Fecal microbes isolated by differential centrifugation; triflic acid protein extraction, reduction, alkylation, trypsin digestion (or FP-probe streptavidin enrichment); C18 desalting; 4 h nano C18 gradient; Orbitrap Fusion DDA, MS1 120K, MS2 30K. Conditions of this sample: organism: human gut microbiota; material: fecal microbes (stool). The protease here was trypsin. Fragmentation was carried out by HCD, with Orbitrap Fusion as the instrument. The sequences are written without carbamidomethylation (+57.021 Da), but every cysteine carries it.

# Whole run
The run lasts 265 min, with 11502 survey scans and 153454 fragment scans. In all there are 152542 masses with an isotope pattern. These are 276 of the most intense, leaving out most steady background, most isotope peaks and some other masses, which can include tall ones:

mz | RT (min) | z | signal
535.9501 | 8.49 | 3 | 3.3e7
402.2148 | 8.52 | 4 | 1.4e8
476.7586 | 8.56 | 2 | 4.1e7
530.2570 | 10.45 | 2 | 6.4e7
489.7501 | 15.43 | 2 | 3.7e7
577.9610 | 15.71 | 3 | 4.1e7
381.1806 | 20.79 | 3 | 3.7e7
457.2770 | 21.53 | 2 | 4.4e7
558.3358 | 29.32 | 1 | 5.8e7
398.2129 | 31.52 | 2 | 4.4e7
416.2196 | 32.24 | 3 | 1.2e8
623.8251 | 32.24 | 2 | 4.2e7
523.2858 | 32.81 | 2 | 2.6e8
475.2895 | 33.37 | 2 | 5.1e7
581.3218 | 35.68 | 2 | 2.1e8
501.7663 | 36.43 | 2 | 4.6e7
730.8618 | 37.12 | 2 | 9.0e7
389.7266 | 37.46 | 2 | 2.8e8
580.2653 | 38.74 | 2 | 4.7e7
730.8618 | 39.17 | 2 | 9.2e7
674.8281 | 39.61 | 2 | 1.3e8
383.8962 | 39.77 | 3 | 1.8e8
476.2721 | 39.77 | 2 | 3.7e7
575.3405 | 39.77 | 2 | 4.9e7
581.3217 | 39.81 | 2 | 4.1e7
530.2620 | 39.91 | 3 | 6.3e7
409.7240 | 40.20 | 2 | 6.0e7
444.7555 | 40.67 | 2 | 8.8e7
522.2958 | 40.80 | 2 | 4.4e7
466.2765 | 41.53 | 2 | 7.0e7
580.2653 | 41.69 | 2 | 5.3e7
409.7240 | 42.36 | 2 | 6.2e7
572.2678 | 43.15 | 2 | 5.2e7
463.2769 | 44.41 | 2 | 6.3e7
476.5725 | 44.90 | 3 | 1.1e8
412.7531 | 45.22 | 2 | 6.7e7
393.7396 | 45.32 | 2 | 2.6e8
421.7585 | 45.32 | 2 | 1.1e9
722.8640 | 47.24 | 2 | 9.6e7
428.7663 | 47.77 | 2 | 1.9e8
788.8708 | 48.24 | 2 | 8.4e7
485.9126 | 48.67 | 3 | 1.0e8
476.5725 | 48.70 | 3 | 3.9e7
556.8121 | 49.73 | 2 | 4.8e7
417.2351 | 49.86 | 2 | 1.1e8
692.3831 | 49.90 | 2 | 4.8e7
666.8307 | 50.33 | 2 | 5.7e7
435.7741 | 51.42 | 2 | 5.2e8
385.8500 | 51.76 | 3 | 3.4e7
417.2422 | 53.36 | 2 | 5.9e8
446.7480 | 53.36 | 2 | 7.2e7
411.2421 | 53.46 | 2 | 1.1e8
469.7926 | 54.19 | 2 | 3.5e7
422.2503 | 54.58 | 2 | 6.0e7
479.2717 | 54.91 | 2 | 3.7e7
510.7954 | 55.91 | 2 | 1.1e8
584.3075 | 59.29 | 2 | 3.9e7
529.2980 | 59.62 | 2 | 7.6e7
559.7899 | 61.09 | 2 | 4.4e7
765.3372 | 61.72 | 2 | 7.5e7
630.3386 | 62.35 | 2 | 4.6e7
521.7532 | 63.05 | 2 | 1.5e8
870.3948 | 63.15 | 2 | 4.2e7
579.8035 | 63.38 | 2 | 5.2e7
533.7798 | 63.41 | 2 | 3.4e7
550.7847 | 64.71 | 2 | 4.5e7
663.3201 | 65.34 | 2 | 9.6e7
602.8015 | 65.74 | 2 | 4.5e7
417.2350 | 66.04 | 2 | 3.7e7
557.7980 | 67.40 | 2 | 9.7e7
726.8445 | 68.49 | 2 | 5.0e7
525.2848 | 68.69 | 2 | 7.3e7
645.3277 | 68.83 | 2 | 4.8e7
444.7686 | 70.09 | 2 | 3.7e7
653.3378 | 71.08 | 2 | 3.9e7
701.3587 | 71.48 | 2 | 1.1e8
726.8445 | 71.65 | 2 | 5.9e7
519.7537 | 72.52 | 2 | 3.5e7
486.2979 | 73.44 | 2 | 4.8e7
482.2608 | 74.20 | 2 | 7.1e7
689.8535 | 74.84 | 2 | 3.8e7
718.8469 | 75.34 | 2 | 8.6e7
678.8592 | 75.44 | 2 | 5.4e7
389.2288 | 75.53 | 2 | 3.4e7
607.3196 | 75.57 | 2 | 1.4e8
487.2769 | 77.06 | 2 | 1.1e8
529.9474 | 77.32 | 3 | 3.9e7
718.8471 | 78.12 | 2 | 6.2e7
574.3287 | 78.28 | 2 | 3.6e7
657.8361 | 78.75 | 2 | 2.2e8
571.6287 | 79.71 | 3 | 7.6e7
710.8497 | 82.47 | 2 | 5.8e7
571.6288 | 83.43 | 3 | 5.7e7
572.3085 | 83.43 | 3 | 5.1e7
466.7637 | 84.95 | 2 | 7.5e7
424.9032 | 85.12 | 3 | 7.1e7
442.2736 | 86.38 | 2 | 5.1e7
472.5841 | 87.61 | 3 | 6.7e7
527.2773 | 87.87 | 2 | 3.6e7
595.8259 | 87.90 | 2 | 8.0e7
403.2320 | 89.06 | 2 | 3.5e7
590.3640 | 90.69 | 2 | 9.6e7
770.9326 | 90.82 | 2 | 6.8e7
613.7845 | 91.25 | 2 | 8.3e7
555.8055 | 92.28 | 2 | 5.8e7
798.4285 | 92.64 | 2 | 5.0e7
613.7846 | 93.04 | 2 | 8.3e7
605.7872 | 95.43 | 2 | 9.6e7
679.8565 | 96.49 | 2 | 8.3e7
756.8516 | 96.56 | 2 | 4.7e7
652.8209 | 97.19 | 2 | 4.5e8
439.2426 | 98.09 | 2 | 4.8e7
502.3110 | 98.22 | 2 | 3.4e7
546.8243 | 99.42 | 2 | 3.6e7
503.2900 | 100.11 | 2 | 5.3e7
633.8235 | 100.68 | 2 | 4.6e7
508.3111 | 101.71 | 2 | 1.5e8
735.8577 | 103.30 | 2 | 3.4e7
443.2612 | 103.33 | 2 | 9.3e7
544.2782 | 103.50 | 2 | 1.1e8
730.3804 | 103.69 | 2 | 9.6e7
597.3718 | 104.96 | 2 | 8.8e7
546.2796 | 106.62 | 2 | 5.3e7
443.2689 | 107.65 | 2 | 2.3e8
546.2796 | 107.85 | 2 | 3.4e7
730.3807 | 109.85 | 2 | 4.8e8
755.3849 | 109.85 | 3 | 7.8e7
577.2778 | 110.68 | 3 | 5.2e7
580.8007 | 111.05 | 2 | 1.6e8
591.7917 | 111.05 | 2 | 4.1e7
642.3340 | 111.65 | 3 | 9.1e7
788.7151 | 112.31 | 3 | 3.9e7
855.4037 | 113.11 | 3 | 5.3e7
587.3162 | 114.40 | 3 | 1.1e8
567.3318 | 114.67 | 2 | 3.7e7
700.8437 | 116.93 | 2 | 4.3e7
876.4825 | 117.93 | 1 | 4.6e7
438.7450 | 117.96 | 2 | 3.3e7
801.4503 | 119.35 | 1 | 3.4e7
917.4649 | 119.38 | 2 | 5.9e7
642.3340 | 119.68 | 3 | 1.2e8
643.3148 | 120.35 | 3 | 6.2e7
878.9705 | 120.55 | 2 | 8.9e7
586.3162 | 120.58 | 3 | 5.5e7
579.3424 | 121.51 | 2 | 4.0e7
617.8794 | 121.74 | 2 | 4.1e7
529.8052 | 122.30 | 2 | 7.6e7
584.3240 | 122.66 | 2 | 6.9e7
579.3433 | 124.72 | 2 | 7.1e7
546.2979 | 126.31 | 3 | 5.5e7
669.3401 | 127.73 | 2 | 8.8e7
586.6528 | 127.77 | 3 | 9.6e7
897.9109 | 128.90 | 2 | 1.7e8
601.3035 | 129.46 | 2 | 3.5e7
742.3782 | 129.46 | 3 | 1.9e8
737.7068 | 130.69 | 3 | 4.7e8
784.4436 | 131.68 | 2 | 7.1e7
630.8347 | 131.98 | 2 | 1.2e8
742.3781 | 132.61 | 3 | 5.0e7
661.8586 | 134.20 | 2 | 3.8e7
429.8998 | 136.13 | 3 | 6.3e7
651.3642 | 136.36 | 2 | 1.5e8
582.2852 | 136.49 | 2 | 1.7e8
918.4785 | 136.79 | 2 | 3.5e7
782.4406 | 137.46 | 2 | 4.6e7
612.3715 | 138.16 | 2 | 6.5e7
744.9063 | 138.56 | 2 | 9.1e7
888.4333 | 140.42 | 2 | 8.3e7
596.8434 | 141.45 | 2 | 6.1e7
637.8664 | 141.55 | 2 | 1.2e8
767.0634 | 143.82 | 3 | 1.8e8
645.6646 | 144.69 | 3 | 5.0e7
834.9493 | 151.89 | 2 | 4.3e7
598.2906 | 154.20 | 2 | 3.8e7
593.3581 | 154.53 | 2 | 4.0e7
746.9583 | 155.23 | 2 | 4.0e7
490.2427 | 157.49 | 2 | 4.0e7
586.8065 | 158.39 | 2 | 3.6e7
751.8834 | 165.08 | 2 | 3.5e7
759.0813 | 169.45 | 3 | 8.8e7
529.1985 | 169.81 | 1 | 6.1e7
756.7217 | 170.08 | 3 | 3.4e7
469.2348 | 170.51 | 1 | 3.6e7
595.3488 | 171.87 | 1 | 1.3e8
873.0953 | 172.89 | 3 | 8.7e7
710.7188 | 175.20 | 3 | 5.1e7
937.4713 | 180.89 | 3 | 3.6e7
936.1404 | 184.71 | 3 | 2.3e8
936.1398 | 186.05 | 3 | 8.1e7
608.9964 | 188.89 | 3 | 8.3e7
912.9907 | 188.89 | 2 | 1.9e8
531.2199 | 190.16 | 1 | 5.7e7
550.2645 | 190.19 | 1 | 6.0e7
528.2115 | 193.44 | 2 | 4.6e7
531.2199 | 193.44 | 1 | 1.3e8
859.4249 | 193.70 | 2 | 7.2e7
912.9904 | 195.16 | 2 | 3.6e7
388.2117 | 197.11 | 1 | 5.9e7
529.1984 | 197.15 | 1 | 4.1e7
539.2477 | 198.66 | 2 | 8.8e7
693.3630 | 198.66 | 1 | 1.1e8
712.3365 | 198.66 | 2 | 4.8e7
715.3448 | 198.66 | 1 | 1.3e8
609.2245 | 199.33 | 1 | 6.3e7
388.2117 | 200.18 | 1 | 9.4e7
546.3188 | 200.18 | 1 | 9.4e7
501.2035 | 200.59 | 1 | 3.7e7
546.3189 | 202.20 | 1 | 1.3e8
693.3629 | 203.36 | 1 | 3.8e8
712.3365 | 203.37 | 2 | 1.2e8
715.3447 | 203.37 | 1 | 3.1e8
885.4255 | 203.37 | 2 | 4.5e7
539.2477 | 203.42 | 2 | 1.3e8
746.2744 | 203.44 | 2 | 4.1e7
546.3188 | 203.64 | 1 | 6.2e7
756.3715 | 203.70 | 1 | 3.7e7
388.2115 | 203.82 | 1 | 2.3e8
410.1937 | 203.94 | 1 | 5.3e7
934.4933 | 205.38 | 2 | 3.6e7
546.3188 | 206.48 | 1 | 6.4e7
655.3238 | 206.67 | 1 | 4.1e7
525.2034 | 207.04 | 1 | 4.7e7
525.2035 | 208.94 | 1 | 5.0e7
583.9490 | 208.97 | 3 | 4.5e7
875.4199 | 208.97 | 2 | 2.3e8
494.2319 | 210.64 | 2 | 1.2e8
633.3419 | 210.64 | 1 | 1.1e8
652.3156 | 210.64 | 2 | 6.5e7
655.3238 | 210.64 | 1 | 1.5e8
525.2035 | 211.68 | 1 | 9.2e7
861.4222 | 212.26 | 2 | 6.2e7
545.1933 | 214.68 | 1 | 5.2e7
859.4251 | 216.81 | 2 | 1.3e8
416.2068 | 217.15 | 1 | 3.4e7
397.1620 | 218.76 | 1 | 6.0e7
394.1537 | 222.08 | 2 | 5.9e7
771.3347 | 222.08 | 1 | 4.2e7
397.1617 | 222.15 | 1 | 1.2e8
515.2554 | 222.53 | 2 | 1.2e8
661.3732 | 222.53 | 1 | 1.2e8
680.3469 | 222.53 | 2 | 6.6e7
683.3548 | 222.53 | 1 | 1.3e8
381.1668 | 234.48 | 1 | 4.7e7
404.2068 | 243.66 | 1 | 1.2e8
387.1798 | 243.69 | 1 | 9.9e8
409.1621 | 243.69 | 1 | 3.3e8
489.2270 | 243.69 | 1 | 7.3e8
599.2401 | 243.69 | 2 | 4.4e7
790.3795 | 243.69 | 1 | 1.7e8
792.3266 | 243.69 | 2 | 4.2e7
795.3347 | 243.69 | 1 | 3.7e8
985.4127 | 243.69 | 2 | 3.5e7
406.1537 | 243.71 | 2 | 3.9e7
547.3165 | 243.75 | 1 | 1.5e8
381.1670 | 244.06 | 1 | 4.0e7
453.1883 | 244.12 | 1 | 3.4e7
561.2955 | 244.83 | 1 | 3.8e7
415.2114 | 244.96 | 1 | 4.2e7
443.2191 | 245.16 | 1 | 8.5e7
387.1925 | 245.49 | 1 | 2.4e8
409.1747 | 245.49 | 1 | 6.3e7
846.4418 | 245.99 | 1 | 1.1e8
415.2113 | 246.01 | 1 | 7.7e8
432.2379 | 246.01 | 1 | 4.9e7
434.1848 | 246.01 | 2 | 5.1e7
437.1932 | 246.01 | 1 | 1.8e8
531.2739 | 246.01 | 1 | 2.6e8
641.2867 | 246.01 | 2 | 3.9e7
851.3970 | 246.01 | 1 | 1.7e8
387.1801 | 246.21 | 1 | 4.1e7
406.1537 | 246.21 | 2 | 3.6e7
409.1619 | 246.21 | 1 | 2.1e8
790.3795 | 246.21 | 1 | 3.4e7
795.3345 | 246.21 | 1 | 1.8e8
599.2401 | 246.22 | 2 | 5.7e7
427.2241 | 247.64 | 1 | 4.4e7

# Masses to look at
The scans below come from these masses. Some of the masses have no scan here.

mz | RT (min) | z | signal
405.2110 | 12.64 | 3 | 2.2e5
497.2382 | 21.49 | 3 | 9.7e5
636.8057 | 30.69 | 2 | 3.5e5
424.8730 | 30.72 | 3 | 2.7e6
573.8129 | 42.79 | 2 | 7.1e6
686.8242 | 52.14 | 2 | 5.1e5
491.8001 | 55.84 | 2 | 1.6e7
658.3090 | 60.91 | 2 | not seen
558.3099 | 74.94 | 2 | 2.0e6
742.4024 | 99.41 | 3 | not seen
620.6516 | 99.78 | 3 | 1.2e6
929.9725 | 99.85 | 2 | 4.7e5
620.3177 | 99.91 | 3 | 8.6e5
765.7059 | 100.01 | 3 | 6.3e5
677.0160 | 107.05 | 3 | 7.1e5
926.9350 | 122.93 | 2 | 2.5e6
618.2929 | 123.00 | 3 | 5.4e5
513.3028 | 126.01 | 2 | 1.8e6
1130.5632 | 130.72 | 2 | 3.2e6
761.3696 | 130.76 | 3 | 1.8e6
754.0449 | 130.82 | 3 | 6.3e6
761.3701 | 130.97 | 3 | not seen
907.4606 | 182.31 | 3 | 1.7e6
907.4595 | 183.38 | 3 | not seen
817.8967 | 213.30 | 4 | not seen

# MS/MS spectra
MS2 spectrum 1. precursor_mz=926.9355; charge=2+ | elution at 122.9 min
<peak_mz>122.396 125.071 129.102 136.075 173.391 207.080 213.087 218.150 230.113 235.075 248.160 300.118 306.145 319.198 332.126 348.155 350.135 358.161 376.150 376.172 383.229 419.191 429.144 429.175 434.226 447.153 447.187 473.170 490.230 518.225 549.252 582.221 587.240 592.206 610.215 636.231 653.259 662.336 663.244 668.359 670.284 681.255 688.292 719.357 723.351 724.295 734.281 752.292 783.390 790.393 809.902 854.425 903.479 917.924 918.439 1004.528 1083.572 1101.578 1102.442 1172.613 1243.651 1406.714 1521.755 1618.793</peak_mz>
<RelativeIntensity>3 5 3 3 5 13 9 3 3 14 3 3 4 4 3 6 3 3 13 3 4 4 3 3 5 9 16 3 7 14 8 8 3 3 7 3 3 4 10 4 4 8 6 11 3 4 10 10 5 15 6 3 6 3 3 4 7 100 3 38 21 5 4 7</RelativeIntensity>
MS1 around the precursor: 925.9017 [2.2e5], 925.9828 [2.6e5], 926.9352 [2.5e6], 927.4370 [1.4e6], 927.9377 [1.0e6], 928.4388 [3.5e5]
Annotation: 129.10 is y1-H2O, 136.08 is imm(Y), 207.08 is a2, 213.09 is internal PD, 235.08 is b2, 248.16 is y2, 300.12 is internal SPD, 306.15 is internal YAA, 319.20 is y3, 332.13 is b3, 350.14 is internal DYA, 376.15 is internal PDY, 383.23 is internal APTL, 429.14 is b4-H2O, 434.23 is y4, 447.15 is b4, 447.19 is internal PDYA, 518.23 is internal PDYAA, 549.25 is y5, 582.22 is a5, 592.21 is b5-H2O, 610.22 is b5, 653.26 is a6, 662.34 is y6, 663.24 is b6-H2O, 681.26 is b6, 688.29 is b7-CH4SO, 719.36 is y7, 724.30 is a7, 734.28 is b7-H2O, 752.29 is b7, 790.39 is y8, 809.90 is y16 2+, 903.48 is y9, 917.92 is precursor-H2O 2+, 1004.53 is y10, 1083.57 is y11-H2O, 1101.58 is y11, 1172.61 is y12, 1243.65 is y13, 1406.71 is y14, 1521.76 is y15, 1618.79 is y16
Match: M[+15.9949]SPDYAAPTLAGLDDATK (confidence 0.99)

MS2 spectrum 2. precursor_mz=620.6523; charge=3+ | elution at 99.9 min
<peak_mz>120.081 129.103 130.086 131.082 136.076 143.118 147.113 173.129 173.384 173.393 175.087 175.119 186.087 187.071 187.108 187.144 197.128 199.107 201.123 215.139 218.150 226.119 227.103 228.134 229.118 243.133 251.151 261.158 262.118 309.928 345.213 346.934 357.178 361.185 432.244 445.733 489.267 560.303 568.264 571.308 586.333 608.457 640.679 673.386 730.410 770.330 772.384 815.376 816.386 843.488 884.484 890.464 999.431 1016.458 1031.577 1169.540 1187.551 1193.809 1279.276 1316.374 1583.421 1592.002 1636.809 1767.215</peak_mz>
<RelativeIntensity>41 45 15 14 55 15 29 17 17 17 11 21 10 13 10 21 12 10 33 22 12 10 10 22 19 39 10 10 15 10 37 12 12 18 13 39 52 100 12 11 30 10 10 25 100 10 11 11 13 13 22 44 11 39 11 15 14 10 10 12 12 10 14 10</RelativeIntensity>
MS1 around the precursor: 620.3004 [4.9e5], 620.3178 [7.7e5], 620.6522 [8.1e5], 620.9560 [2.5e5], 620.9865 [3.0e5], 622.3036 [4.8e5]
Annotation: 129.10 is y1-H2O, 130.09 is y1-NH3, 147.11 is y1, 201.12 is a2, 229.12 is b2, 345.21 is y3, 432.24 is y4, 489.27 is y5, 560.30 is y6, 571.31 is b5, 673.39 is y7, 730.41 is y8, 815.38 is b7, 816.39 is b7 13C, 843.49 is y9, 999.43 is b9-NH3, 1016.46 is b9, 1169.54 is b11-NH3
Match: DLKDVEDSNLGLAGSPTK with an M+1 precursor (confidence 0.99)

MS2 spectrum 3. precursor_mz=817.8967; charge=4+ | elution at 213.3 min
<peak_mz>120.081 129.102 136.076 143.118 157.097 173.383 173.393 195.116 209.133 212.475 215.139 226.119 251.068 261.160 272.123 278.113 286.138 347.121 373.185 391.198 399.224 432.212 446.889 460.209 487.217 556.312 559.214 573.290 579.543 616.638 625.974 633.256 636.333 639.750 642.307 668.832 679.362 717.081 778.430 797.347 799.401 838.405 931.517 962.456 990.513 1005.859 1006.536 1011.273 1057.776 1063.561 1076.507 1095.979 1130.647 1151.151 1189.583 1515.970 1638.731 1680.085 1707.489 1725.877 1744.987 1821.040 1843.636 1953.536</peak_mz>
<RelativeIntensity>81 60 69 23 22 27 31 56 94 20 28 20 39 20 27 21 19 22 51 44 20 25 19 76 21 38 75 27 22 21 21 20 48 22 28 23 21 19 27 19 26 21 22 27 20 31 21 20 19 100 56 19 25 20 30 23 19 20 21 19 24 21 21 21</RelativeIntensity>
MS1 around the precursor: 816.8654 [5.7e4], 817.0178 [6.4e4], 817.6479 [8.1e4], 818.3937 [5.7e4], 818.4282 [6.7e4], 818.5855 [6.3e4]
Annotation: none
Match: unassigned

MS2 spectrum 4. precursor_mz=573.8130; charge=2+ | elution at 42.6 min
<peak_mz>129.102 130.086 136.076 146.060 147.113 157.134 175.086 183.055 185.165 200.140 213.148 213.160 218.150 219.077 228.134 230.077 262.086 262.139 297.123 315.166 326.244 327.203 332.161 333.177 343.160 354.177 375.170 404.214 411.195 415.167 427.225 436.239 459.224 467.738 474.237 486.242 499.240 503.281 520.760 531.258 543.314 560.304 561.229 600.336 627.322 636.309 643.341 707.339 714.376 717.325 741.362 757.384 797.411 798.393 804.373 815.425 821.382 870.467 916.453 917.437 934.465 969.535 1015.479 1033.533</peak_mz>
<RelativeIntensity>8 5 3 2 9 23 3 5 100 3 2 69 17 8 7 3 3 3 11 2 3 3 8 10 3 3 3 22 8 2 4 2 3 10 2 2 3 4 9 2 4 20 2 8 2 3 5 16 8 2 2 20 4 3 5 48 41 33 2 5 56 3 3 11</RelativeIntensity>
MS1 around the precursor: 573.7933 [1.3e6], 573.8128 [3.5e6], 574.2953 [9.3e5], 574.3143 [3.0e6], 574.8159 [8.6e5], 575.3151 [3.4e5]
Annotation: 129.10 is y1-H2O, 130.09 is y1-NH3, 147.11 is y1, 185.17 is a2, 200.14 is y2-H2O, 213.16 is b2, 218.15 is y2, 228.13 is internal IN, 262.09 is internal NM[+15.9949], 326.24 is b3, 327.20 is internal VIN, 343.16 is internal GVGE, 354.18 is y7 2+, 375.17 is internal INM[+15.9949], 404.21 is y4, 411.20 is y8 2+, 459.22 is y9-NH3 2+, 467.74 is y9 2+, 474.24 is internal VINM[+15.9949], 503.28 is y5, 560.30 is y6, 627.32 is b6-NH3, 643.34 is y7-CH4SO, 707.34 is y7, 757.38 is y8-CH4SO, 821.38 is y8, 870.47 is y9-CH4SO, 916.45 is y9-H2O, 917.44 is y9-NH3, 934.47 is y9, 969.54 is y10-CH4SO, 1033.53 is y10
Match: IVINM[+15.9949]GVGEAK (confidence 0.99)

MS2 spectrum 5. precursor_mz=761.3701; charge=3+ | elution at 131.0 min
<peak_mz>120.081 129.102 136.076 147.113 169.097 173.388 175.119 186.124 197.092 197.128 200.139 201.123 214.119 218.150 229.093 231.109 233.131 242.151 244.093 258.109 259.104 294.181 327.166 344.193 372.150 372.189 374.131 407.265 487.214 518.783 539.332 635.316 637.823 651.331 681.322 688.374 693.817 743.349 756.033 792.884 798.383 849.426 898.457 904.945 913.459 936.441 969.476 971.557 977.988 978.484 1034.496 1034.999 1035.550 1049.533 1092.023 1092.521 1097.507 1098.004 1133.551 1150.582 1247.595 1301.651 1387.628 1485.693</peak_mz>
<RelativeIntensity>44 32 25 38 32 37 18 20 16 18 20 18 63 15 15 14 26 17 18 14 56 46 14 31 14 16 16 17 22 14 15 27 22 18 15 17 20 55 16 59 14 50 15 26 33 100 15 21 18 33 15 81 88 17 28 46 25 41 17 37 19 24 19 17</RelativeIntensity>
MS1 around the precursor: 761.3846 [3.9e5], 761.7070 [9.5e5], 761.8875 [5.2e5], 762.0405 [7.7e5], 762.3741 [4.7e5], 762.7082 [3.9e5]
Annotation: none
Match: unassigned

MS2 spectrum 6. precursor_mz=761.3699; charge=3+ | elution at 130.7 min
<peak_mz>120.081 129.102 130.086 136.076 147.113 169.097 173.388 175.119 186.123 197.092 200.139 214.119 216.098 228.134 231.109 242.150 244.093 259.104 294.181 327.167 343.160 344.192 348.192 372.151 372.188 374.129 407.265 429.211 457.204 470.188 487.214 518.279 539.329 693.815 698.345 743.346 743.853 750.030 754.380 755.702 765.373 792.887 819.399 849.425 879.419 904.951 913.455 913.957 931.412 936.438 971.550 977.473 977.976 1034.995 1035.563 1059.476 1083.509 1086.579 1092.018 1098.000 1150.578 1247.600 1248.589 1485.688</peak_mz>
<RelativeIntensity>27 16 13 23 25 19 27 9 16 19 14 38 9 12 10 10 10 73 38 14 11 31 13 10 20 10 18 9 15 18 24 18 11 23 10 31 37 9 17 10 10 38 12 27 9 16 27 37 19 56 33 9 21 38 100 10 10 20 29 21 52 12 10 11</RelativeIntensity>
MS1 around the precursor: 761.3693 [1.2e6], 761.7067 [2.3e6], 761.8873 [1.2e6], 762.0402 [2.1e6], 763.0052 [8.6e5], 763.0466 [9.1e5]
Annotation: none
Match: none found

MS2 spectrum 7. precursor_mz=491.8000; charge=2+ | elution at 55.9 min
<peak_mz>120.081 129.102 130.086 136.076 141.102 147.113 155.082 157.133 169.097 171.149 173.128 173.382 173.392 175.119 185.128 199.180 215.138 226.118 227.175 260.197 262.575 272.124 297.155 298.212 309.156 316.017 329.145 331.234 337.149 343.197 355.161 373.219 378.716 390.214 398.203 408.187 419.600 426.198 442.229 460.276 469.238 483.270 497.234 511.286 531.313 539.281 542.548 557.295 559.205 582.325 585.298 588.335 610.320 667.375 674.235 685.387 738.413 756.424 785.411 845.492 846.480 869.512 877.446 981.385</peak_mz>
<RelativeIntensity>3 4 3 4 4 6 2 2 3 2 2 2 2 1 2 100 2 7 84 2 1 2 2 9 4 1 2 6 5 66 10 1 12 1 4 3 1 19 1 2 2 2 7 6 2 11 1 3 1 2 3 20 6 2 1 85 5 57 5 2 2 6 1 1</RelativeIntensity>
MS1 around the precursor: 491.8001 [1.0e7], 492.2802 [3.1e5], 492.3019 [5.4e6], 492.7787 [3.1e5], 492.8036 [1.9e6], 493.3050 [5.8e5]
Annotation: 129.10 is y1-H2O, 130.09 is y1-NH3, 141.10 is internal AP-CO, 147.11 is y1, 155.08 is internal PG, 157.13 is internal LA-CO, 169.10 is internal AP, 185.13 is internal LA, 199.18 is a2, 226.12 is internal APG, 227.18 is b2, 260.20 is y2, 272.12 is internal AEA, 297.16 is internal APGA, 298.21 is b3, 329.15 is internal GAEA, 331.23 is y3, 343.20 is y7 2+, 355.16 is internal PGAE, 378.72 is y8 2+, 426.20 is internal PGAEA, 460.28 is y4, 531.31 is y5, 539.28 is internal PGAEAI, 588.34 is y6, 667.38 is y7-H2O, 685.39 is y7, 738.41 is y8-H2O, 756.42 is y8, 869.51 is y9
Match: LLAPGAEAIK (confidence 0.99)

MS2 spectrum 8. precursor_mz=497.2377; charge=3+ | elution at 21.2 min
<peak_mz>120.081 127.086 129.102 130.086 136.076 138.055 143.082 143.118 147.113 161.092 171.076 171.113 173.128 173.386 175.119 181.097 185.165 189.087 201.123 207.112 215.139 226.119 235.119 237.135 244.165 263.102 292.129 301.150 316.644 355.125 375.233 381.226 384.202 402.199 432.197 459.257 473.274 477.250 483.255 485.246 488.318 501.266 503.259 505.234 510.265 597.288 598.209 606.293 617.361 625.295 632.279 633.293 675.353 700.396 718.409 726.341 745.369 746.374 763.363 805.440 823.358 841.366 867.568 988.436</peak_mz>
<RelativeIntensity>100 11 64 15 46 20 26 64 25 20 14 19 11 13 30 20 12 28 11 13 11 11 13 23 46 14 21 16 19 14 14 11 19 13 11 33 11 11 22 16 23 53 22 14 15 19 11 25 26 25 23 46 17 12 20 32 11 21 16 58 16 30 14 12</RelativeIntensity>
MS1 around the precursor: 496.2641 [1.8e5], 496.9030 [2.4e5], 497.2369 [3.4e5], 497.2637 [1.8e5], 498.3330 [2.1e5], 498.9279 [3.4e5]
Annotation: none
Match: unidentified

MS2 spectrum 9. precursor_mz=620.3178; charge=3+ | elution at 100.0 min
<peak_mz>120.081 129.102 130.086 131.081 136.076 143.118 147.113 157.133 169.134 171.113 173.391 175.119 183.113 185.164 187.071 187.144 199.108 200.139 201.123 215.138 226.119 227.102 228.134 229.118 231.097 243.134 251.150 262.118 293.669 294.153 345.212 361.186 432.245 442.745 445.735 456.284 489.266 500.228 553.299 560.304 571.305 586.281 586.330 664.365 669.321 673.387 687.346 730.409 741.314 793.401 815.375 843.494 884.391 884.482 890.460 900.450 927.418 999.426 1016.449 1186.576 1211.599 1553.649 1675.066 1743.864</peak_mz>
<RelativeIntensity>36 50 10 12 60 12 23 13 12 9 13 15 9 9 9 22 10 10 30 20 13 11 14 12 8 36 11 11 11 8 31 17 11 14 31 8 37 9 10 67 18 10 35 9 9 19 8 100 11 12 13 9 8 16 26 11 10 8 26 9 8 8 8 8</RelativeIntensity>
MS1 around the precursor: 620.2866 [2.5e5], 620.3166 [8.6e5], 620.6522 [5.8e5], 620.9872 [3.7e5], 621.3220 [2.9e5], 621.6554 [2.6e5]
Annotation: 129.10 is y1-H2O, 130.09 is y1-NH3, 147.11 is y1, 201.12 is a2, 229.12 is b2, 345.21 is y3, 432.25 is y4, 456.28 is internal LKDV, 489.27 is y5, 553.30 is b5-H2O, 560.30 is y6, 571.31 is b5, 673.39 is y7, 730.41 is y8, 815.38 is b7, 843.49 is y9, 884.39 is b8-H2O, 999.43 is b9-NH3, 1016.45 is b9
Match: DLKDVEDSNLGLAGSPTK (confidence 0.99)

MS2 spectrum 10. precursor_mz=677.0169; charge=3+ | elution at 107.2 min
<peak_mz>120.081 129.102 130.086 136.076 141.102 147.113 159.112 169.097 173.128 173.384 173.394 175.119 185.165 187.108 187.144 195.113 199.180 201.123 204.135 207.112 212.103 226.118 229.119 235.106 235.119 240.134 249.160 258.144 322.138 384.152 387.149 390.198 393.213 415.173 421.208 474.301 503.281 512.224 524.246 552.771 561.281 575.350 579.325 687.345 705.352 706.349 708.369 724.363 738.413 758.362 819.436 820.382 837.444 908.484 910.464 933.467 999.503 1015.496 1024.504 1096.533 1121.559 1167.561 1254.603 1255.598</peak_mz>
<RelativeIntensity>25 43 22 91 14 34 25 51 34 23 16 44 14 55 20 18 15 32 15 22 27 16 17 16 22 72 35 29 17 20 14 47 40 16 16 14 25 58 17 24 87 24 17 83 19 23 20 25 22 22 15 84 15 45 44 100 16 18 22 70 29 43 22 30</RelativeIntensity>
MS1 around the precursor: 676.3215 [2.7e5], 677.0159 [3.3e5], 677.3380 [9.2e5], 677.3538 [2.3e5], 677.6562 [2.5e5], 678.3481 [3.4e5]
Annotation: 136.08 is imm(Y), 175.12 is y1, 384.15 is internal PNGD, 474.30 is y4, 524.25 is b5, 552.77 is y10-NH3 2+, 561.28 is y10 2+, 575.35 is y5, 706.35 is b7-H2O, 724.36 is b7, 738.41 is y6, 819.44 is b8-H2O, 820.38 is b16-NH3 2+, 837.44 is b8, 908.48 is b9, 910.46 is y8, 1024.50 is y9, 1121.56 is y10
Match: TGDHLVTLAPNGDYTTVVR (confidence 0.99)

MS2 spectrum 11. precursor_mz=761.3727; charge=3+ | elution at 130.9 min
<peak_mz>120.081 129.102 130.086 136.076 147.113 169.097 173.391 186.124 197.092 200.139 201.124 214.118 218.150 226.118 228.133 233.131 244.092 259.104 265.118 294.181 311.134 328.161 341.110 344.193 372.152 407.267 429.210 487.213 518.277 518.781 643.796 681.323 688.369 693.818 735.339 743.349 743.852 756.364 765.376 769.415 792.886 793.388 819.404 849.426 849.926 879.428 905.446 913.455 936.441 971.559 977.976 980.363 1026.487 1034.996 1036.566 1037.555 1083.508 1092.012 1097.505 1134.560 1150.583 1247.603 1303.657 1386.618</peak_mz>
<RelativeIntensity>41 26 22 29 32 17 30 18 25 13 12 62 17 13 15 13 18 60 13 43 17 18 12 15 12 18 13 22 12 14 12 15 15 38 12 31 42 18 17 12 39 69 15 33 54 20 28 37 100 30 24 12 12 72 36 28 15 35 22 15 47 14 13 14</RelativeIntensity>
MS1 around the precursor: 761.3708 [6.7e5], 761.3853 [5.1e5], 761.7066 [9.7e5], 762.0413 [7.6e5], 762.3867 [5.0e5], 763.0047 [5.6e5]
Annotation: none
Match: no peptide assigned

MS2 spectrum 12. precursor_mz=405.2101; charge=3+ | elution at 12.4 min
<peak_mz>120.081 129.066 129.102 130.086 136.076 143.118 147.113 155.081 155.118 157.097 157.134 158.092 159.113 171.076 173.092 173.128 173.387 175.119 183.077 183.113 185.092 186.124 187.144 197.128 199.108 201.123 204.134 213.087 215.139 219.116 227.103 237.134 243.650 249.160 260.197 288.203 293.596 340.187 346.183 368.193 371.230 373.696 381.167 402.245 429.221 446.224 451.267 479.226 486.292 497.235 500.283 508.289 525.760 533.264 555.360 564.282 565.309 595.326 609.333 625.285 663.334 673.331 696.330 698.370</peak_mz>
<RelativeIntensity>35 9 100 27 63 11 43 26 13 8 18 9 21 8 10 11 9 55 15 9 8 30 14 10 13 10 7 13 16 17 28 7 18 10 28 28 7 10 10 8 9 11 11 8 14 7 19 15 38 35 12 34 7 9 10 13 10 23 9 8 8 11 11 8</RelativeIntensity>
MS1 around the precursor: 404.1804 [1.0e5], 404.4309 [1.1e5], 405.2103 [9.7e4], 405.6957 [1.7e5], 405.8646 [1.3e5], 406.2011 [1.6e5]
Annotation: none
Match: unassigned

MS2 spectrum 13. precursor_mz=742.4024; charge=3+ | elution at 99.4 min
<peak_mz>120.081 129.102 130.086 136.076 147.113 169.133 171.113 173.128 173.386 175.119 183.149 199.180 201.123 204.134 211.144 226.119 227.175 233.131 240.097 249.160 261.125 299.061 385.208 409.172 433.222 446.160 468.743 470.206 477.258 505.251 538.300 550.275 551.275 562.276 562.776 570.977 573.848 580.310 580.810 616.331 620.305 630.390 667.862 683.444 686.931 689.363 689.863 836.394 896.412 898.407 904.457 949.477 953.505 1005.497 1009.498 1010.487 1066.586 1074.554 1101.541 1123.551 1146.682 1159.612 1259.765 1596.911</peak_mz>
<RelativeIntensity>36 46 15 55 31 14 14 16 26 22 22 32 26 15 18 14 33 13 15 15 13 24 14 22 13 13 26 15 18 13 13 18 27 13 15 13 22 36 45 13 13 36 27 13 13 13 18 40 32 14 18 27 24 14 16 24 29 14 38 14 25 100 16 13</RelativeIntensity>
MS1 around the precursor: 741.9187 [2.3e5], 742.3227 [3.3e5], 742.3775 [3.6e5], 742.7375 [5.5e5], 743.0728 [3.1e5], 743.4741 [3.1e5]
Annotation: 129.10 is y1-H2O, 130.09 is y1-NH3, 147.11 is y1, 171.11 is a2, 433.22 is b8-NH3 2+, 468.74 is b9-NH3 2+, 477.26 is b9 2+, 580.31 is y10 2+, 580.81 is y10 2+ 13C, 836.39 is y7, 949.48 is y8, 953.51 is b9, 1066.59 is b10, 1159.61 is y10
Match: TPDKLQQAALPLLSNAECKK (confidence 0.90)

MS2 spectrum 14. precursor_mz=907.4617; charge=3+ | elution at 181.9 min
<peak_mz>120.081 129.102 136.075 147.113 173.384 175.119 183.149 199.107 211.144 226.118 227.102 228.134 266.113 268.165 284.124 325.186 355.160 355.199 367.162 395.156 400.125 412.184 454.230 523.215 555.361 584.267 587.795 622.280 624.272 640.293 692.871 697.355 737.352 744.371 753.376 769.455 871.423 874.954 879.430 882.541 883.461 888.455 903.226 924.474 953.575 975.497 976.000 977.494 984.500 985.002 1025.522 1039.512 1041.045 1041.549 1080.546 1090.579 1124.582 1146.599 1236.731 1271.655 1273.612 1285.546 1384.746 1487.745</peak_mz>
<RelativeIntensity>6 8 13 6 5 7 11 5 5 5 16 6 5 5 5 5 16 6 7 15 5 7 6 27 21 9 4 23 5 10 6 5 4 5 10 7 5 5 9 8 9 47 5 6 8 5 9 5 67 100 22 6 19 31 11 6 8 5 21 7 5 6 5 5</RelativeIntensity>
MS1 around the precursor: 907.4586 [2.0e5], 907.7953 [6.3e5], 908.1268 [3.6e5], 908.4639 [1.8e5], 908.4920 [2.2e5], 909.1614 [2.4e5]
Annotation: 120.08 is imm(F), 175.12 is y1, 183.15 is internal IP-CO, 199.11 is internal PE-CO, 211.14 is internal IP, 227.10 is internal PE, 228.13 is internal QV, 266.11 is b3-H2O, 284.12 is b3, 325.19 is internal PIN, 355.16 is internal PEQ, 395.16 is b4-H2O, 412.18 is internal GPEQ, 454.23 is internal PEQV, 523.22 is b5-H2O, 584.27 is internal PINSGD, 622.28 is b6-H2O, 640.29 is b6, 692.87 is y9 2+, 753.38 is b7, 871.42 is y5-NH3, 879.43 is y13 2+, 888.46 is y5, 975.50 is y15-H2O 2+, 976.00 is y15-H2O 2+ 13C, 984.50 is y15 2+, 985.00 is y15 2+ 13C, 1025.52 is y6, 1041.05 is y16 2+, 1041.55 is y16 2+ 13C, 1090.58 is y17 2+, 1124.58 is y7, 1271.66 is y8, 1384.75 is y9
Match: EGPEQVIPINSGDLFVHPLWN[+203.0794]R (confidence 0.85)

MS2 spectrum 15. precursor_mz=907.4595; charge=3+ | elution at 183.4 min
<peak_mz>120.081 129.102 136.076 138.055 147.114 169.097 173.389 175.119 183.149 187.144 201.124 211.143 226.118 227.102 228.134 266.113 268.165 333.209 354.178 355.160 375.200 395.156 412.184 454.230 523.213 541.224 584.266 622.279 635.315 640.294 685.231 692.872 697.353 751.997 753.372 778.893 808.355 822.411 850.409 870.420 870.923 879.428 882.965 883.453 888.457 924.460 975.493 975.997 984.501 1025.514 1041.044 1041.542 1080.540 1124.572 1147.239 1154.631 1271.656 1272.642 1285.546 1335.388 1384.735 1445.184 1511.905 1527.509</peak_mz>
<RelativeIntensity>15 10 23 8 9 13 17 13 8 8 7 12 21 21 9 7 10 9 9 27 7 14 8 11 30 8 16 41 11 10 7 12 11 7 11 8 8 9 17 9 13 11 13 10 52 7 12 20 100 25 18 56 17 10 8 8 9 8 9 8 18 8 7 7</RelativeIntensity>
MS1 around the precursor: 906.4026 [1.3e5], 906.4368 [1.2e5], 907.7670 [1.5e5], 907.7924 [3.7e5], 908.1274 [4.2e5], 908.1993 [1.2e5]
The same precursor as scan 14. Recurring here: scan 14's y6, y7, y8, y9, y9 2+, y13 2+, y15 2+ and y16 2+.
Annotation: 120.08 is imm(F), 175.12 is y1, 183.15 is internal IP-CO, 211.14 is internal IP, 227.10 is internal PE, 228.13 is internal QV, 266.11 is b3-H2O, 355.16 is internal PEQ, 395.16 is b4-H2O, 412.18 is internal GPEQ, 454.23 is internal PEQV, 523.21 is b5-H2O, 541.22 is b5, 584.27 is internal PINSGD, 622.28 is b6-H2O, 640.29 is b6, 692.87 is y9 2+, 753.37 is b7, 778.89 is y11 2+, 822.41 is y12 2+, 870.42 is y13-H2O 2+, 870.92 is y13-NH3 2+, 879.43 is y13 2+, 888.46 is y5, 975.49 is y15-H2O 2+, 976.00 is y15-NH3 2+, 984.50 is y15 2+, 1025.51 is y6, 1041.04 is y16 2+, 1124.57 is y7, 1271.66 is y8, 1384.74 is y9
Match: EGPEQVIPINSGDLFVHPLWN[+203.0794]R (confidence 0.85)

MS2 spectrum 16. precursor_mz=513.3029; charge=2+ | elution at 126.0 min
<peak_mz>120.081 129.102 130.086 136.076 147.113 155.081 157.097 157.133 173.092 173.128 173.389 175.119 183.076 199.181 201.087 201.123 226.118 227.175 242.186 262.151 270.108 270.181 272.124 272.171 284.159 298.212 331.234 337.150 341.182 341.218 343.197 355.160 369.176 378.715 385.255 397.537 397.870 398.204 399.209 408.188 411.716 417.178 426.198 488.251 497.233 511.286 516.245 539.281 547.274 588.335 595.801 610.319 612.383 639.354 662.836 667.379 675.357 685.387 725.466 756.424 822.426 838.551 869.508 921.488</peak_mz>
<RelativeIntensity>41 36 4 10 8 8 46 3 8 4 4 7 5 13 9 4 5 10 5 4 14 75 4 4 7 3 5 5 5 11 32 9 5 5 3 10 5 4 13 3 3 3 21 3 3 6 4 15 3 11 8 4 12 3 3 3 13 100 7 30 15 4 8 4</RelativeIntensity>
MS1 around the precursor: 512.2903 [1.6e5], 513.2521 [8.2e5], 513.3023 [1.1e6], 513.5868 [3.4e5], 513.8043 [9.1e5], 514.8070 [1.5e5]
Against scan 7, the neutral mass is about 43.01 Da heavier. Recurring here: scan 7's y1, y3, y6, y7, y7 2+, y8, y8 2+ and y9. Moved by the same mass: scan 7's b2 to 270.18, b3 to 341.22.
Annotation: 129.10 is a1, 130.09 is y1-NH3, 147.11 is y1, 155.08 is internal PG, 157.10 is b1, 173.09 is internal AE-CO, 183.08 is internal AE-H2O, 201.09 is internal AE, 226.12 is internal APG, 242.19 is a2, 270.18 is b2, 272.12 is internal AEA, 331.23 is y3, 341.22 is b3, 343.20 is y7 2+, 355.16 is internal PGAE, 378.72 is y8 2+, 426.20 is internal PGAEA, 539.28 is internal PGAEAI, 588.34 is y6, 667.38 is y7-H2O, 685.39 is y7, 756.42 is y8, 869.51 is y9
Match: [+43.0058]-LLAPGAEAIK (confidence 0.90)

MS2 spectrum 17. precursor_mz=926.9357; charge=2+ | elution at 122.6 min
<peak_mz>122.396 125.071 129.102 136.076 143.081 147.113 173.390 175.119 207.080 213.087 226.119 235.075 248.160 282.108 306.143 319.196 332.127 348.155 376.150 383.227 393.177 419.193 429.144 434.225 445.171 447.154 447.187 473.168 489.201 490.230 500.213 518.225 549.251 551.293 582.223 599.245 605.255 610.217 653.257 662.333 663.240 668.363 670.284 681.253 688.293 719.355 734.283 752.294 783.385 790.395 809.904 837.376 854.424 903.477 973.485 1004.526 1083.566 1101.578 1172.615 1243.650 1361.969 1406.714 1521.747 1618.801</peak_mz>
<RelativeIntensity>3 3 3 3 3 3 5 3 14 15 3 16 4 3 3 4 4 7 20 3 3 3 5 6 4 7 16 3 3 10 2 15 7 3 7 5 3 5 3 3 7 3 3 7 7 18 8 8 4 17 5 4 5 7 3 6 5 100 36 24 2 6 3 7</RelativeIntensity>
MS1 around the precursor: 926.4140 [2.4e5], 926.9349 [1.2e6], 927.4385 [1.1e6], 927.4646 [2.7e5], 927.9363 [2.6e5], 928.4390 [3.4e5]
Same precursor as scan 1 and at about the same time. Recurring here: scan 1's y10, y11, y12, y13, y14, y15, y16 and y16 2+.
Annotation: 129.10 is y1-H2O, 136.08 is imm(Y), 143.08 is internal AA, 147.11 is y1, 207.08 is a2, 213.09 is internal PD, 235.08 is b2, 248.16 is y2, 306.14 is internal YAA, 319.20 is y3, 332.13 is b3, 376.15 is internal PDY, 383.23 is internal APTL, 429.14 is b4-H2O, 434.23 is y4, 447.15 is b4, 447.19 is internal PDYA, 518.23 is internal PDYAA, 549.25 is y5, 551.29 is y11 2+, 582.22 is a5, 610.22 is b5, 653.26 is a6, 662.33 is y6, 663.24 is b6-H2O, 681.25 is b6, 688.29 is b7-CH4SO, 719.36 is y7, 734.28 is b7-H2O, 752.29 is b7, 790.40 is y8, 809.90 is y16 2+, 903.48 is y9, 1004.53 is y10, 1083.57 is y11-H2O, 1101.58 is y11, 1172.62 is y12, 1243.65 is y13, 1406.71 is y14, 1521.75 is y15, 1618.80 is y16
Match: M[+15.9949]SPDYAAPTLAGLDDATK (confidence 0.99)

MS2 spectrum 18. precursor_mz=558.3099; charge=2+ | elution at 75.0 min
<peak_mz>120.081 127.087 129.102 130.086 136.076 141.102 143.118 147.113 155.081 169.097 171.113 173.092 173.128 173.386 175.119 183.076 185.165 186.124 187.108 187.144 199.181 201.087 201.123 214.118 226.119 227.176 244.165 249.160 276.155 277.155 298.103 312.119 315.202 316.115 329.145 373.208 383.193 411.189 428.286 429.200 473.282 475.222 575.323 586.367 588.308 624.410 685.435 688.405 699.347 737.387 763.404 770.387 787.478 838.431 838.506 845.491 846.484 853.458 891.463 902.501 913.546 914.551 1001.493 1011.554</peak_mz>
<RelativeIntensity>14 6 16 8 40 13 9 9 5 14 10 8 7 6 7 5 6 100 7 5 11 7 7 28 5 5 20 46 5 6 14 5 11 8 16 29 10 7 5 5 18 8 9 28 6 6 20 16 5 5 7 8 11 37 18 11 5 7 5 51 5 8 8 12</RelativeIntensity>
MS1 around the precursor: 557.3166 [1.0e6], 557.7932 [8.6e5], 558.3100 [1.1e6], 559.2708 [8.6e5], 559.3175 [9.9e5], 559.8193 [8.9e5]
Annotation: 129.10 is y1-H2O, 130.09 is y1-NH3, 147.11 is y1, 186.12 is a2, 214.12 is b2, 244.17 is y2, 312.12 is b3-NH3, 315.20 is y3, 329.15 is b3, 411.19 is b4-NH3, 428.29 is y4, 473.28 is internal VLM[+15.9949]I, 475.22 is internal DVLM[+15.9949], 575.32 is y5, 624.41 is y6-CH4SO, 688.41 is y6, 787.48 is y7, 838.51 is y8-CH4SO, 902.50 is y8
Match: NVDVLM[+15.9949]IAPK (confidence 0.99)

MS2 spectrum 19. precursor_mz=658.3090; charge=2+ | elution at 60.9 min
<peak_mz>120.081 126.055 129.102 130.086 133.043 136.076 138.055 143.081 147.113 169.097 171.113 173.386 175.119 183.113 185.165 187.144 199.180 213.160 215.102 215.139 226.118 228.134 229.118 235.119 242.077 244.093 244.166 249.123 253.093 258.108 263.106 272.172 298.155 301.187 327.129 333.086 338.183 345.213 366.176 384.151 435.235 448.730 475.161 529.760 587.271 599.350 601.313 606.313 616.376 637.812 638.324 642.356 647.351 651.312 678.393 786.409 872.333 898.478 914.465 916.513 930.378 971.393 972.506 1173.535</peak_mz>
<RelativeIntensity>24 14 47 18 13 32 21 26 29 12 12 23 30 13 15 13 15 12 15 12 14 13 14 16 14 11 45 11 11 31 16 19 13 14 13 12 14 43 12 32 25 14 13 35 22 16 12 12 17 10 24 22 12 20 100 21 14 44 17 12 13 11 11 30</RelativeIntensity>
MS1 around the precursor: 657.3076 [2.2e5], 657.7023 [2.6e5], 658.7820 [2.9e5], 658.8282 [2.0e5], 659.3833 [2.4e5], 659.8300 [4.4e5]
Annotation: 129.10 is y1-H2O, 130.09 is y1-NH3, 133.04 is imm(C(cam)), 136.08 is imm(Y), 143.08 is b1, 147.11 is y1, 244.17 is y2, 258.11 is b2, 333.09 is internal DCG, 338.18 is internal HVT, 345.21 is y3, 435.24 is internal PHVT, 475.16 is b4, 529.76 is y9 2+, 587.27 is y10 2+, 678.39 is y6, 872.33 is b7, 898.48 is y8, 1173.54 is y10
Match: [+43.0058]-VDCGYPHVTPK (confidence 0.90)

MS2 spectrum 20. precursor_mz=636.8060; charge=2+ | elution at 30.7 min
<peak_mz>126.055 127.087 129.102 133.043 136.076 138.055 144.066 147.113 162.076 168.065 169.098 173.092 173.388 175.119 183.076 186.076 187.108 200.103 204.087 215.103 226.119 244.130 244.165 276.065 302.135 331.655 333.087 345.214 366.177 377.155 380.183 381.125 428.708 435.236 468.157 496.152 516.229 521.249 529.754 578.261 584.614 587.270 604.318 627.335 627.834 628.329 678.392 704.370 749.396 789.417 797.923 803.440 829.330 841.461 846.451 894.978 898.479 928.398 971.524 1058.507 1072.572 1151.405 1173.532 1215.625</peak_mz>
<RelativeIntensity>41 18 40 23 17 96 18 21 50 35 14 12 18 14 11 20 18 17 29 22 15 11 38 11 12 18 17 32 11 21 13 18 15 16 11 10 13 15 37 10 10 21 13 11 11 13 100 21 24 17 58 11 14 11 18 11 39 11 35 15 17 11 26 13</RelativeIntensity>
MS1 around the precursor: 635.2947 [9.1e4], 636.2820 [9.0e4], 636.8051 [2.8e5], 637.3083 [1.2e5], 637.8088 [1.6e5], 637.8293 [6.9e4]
Against scan 19, the neutral mass is about 43.01 Da lighter. Shared peaks include scan 19's y1, y2, y3, y6, y8, y9 2+, y10 and y10 2+. Shifted by that mass: that scan's b2 to 215.10, b7 to 829.33.
Annotation: 129.10 is y1-H2O, 133.04 is imm(C(cam)), 136.08 is imm(Y), 147.11 is y1, 187.11 is a2, 215.10 is b2, 244.17 is y2, 333.09 is internal DCG, 345.21 is y3, 381.13 is internal CGY, 435.24 is internal PHVT, 496.15 is internal DCGY, 521.25 is y9-NH3 2+, 529.75 is y9 2+, 578.26 is y10-H2O 2+, 587.27 is y10 2+, 678.39 is y6, 829.33 is b7, 841.46 is y7, 898.48 is y8, 928.40 is b8, 1058.51 is y9, 1173.53 is y10
Match: VDCGYPHVTPK (confidence 0.99)

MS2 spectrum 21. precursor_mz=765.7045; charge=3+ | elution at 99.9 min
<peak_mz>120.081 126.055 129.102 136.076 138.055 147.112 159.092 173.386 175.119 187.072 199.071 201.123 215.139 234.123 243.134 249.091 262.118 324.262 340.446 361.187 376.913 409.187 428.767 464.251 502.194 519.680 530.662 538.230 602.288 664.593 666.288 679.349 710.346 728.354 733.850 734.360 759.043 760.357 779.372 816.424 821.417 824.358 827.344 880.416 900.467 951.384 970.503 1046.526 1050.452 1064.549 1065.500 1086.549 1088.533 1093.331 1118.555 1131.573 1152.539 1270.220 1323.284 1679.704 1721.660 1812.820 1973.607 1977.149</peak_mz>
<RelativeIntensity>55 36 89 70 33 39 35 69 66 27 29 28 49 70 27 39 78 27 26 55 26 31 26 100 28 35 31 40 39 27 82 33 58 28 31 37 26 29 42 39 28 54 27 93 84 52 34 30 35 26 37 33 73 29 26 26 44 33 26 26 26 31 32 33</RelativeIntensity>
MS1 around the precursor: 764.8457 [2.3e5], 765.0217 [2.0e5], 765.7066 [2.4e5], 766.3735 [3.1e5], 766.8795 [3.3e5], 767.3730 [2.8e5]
Annotation: 120.08 is imm(F), 175.12 is y1, 234.12 is a2, 262.12 is b2, 361.19 is b3, 409.19 is y3, 538.23 is y4, 602.29 is y5-CH4SO, 666.29 is y5, 710.35 is y13 2+, 779.37 is y6, 816.42 is y7-CH4SO, 880.42 is y7, 1065.50 is y9, 1088.53 is y10-CH4SO, 1152.54 is y10
Match: NFVGQAATSPGISGQTIQESM[+15.9949]R (confidence 0.99)

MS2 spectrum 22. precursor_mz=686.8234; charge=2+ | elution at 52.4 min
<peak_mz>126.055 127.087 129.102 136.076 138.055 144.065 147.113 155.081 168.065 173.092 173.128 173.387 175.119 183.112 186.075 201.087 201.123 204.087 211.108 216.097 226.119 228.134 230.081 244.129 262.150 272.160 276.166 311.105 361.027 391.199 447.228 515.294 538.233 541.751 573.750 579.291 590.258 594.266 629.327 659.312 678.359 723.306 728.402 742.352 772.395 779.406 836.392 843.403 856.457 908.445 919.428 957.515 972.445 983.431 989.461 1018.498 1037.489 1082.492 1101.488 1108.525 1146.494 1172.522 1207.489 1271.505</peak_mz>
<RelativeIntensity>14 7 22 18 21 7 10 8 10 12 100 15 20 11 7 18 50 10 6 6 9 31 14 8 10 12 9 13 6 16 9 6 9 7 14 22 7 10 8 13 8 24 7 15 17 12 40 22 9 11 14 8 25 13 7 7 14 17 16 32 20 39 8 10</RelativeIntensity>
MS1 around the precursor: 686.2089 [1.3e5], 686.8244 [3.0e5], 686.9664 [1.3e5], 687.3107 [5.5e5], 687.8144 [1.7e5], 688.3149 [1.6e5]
Annotation: 136.08 is imm(Y), 173.13 is a2, 175.12 is y1, 183.11 is b2-H2O, 201.12 is b2, 272.16 is b3, 276.17 is y2, 515.29 is y5-CH4SO, 579.29 is y5, 678.36 is y6-CH4SO, 742.35 is y6, 779.41 is y7-CH4SO, 843.40 is y7, 908.45 is y8-CH4SO, 972.45 is y8, 1037.49 is y9-CH4SO, 1101.49 is y9, 1108.53 is y10-CH4SO, 1172.52 is y10
Match: TVAEETYGM[+15.9949]VTR (confidence 0.99)

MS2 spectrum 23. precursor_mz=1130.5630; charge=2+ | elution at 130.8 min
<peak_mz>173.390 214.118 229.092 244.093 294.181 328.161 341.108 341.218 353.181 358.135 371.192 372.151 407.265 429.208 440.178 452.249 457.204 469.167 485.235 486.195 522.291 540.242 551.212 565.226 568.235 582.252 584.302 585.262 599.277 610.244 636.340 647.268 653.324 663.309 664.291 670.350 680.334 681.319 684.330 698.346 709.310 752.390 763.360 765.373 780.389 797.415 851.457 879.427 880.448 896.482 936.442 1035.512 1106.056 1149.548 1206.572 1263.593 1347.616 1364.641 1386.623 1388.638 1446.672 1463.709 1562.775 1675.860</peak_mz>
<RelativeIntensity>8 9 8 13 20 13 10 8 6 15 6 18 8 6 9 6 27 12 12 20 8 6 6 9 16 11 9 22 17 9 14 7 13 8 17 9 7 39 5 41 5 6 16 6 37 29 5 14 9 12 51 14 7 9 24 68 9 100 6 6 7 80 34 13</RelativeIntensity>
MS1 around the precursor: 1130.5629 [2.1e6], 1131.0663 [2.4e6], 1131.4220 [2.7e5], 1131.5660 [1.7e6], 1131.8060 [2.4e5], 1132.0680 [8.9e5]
Annotation: 214.12 is b2, 229.09 is internal NN, 244.09 is internal NE, 294.18 is y2, 328.16 is b3, 341.22 is internal QLV, 353.18 is internal EQL-H2O, 358.14 is internal NNE, 371.19 is internal EQL, 372.15 is internal NEQ, 407.27 is y3, 429.21 is a4, 440.18 is b4-NH3, 457.20 is b4, 485.24 is internal NEQL, 486.20 is internal NNEQ, 522.29 is y4, 568.24 is b5-NH3, 585.26 is b5, 636.34 is y5, 670.35 is a6, 680.33 is b6-H2O, 681.32 is b6-NH3, 698.35 is b6, 765.37 is y6, 780.39 is b7-NH3, 797.42 is b7, 879.43 is y7, 896.48 is b8, 936.44 is y8, 1035.51 is y9, 1149.55 is y10, 1206.57 is y11, 1263.59 is y12, 1347.62 is y13-NH3, 1364.64 is y13, 1446.67 is y14-NH3, 1463.71 is y14, 1562.78 is y15, 1675.86 is y16
Match: VNNEQLVVTGGNVGNENDIFK (confidence 0.99)

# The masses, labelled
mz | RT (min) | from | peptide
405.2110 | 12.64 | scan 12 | not assigned
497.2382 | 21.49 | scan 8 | not assigned
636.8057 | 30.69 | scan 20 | VDCGYPHVTPK
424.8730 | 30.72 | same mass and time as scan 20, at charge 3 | VDCGYPHVTPK
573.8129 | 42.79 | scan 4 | IVINM[+15.9949]GVGEAK
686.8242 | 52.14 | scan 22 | TVAEETYGM[+15.9949]VTR
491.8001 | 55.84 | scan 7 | LLAPGAEAIK
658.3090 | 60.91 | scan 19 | [+43.0058]-VDCGYPHVTPK
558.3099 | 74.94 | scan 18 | NVDVLM[+15.9949]IAPK
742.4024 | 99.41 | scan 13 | TPDKLQQAALPLLSNAECKK
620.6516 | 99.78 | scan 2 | DLKDVEDSNLGLAGSPTK with an M+1 precursor
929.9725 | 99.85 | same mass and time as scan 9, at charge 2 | DLKDVEDSNLGLAGSPTK
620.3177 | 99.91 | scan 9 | DLKDVEDSNLGLAGSPTK
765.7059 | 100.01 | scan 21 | NFVGQAATSPGISGQTIQESM[+15.9949]R
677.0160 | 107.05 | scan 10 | TGDHLVTLAPNGDYTTVVR
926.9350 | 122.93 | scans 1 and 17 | M[+15.9949]SPDYAAPTLAGLDDATK
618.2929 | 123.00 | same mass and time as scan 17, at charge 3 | M[+15.9949]SPDYAAPTLAGLDDATK
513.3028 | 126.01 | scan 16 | [+43.0058]-LLAPGAEAIK
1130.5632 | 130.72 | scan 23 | VNNEQLVVTGGNVGNENDIFK
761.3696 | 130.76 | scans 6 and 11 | not assigned
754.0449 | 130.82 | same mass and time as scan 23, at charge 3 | VNNEQLVVTGGNVGNENDIFK
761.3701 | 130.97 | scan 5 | not assigned
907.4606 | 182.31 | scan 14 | EGPEQVIPINSGDLFVHPLWN[+203.0794]R
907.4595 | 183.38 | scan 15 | EGPEQVIPINSGDLFVHPLWN[+203.0794]R
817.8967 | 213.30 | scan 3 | not assigned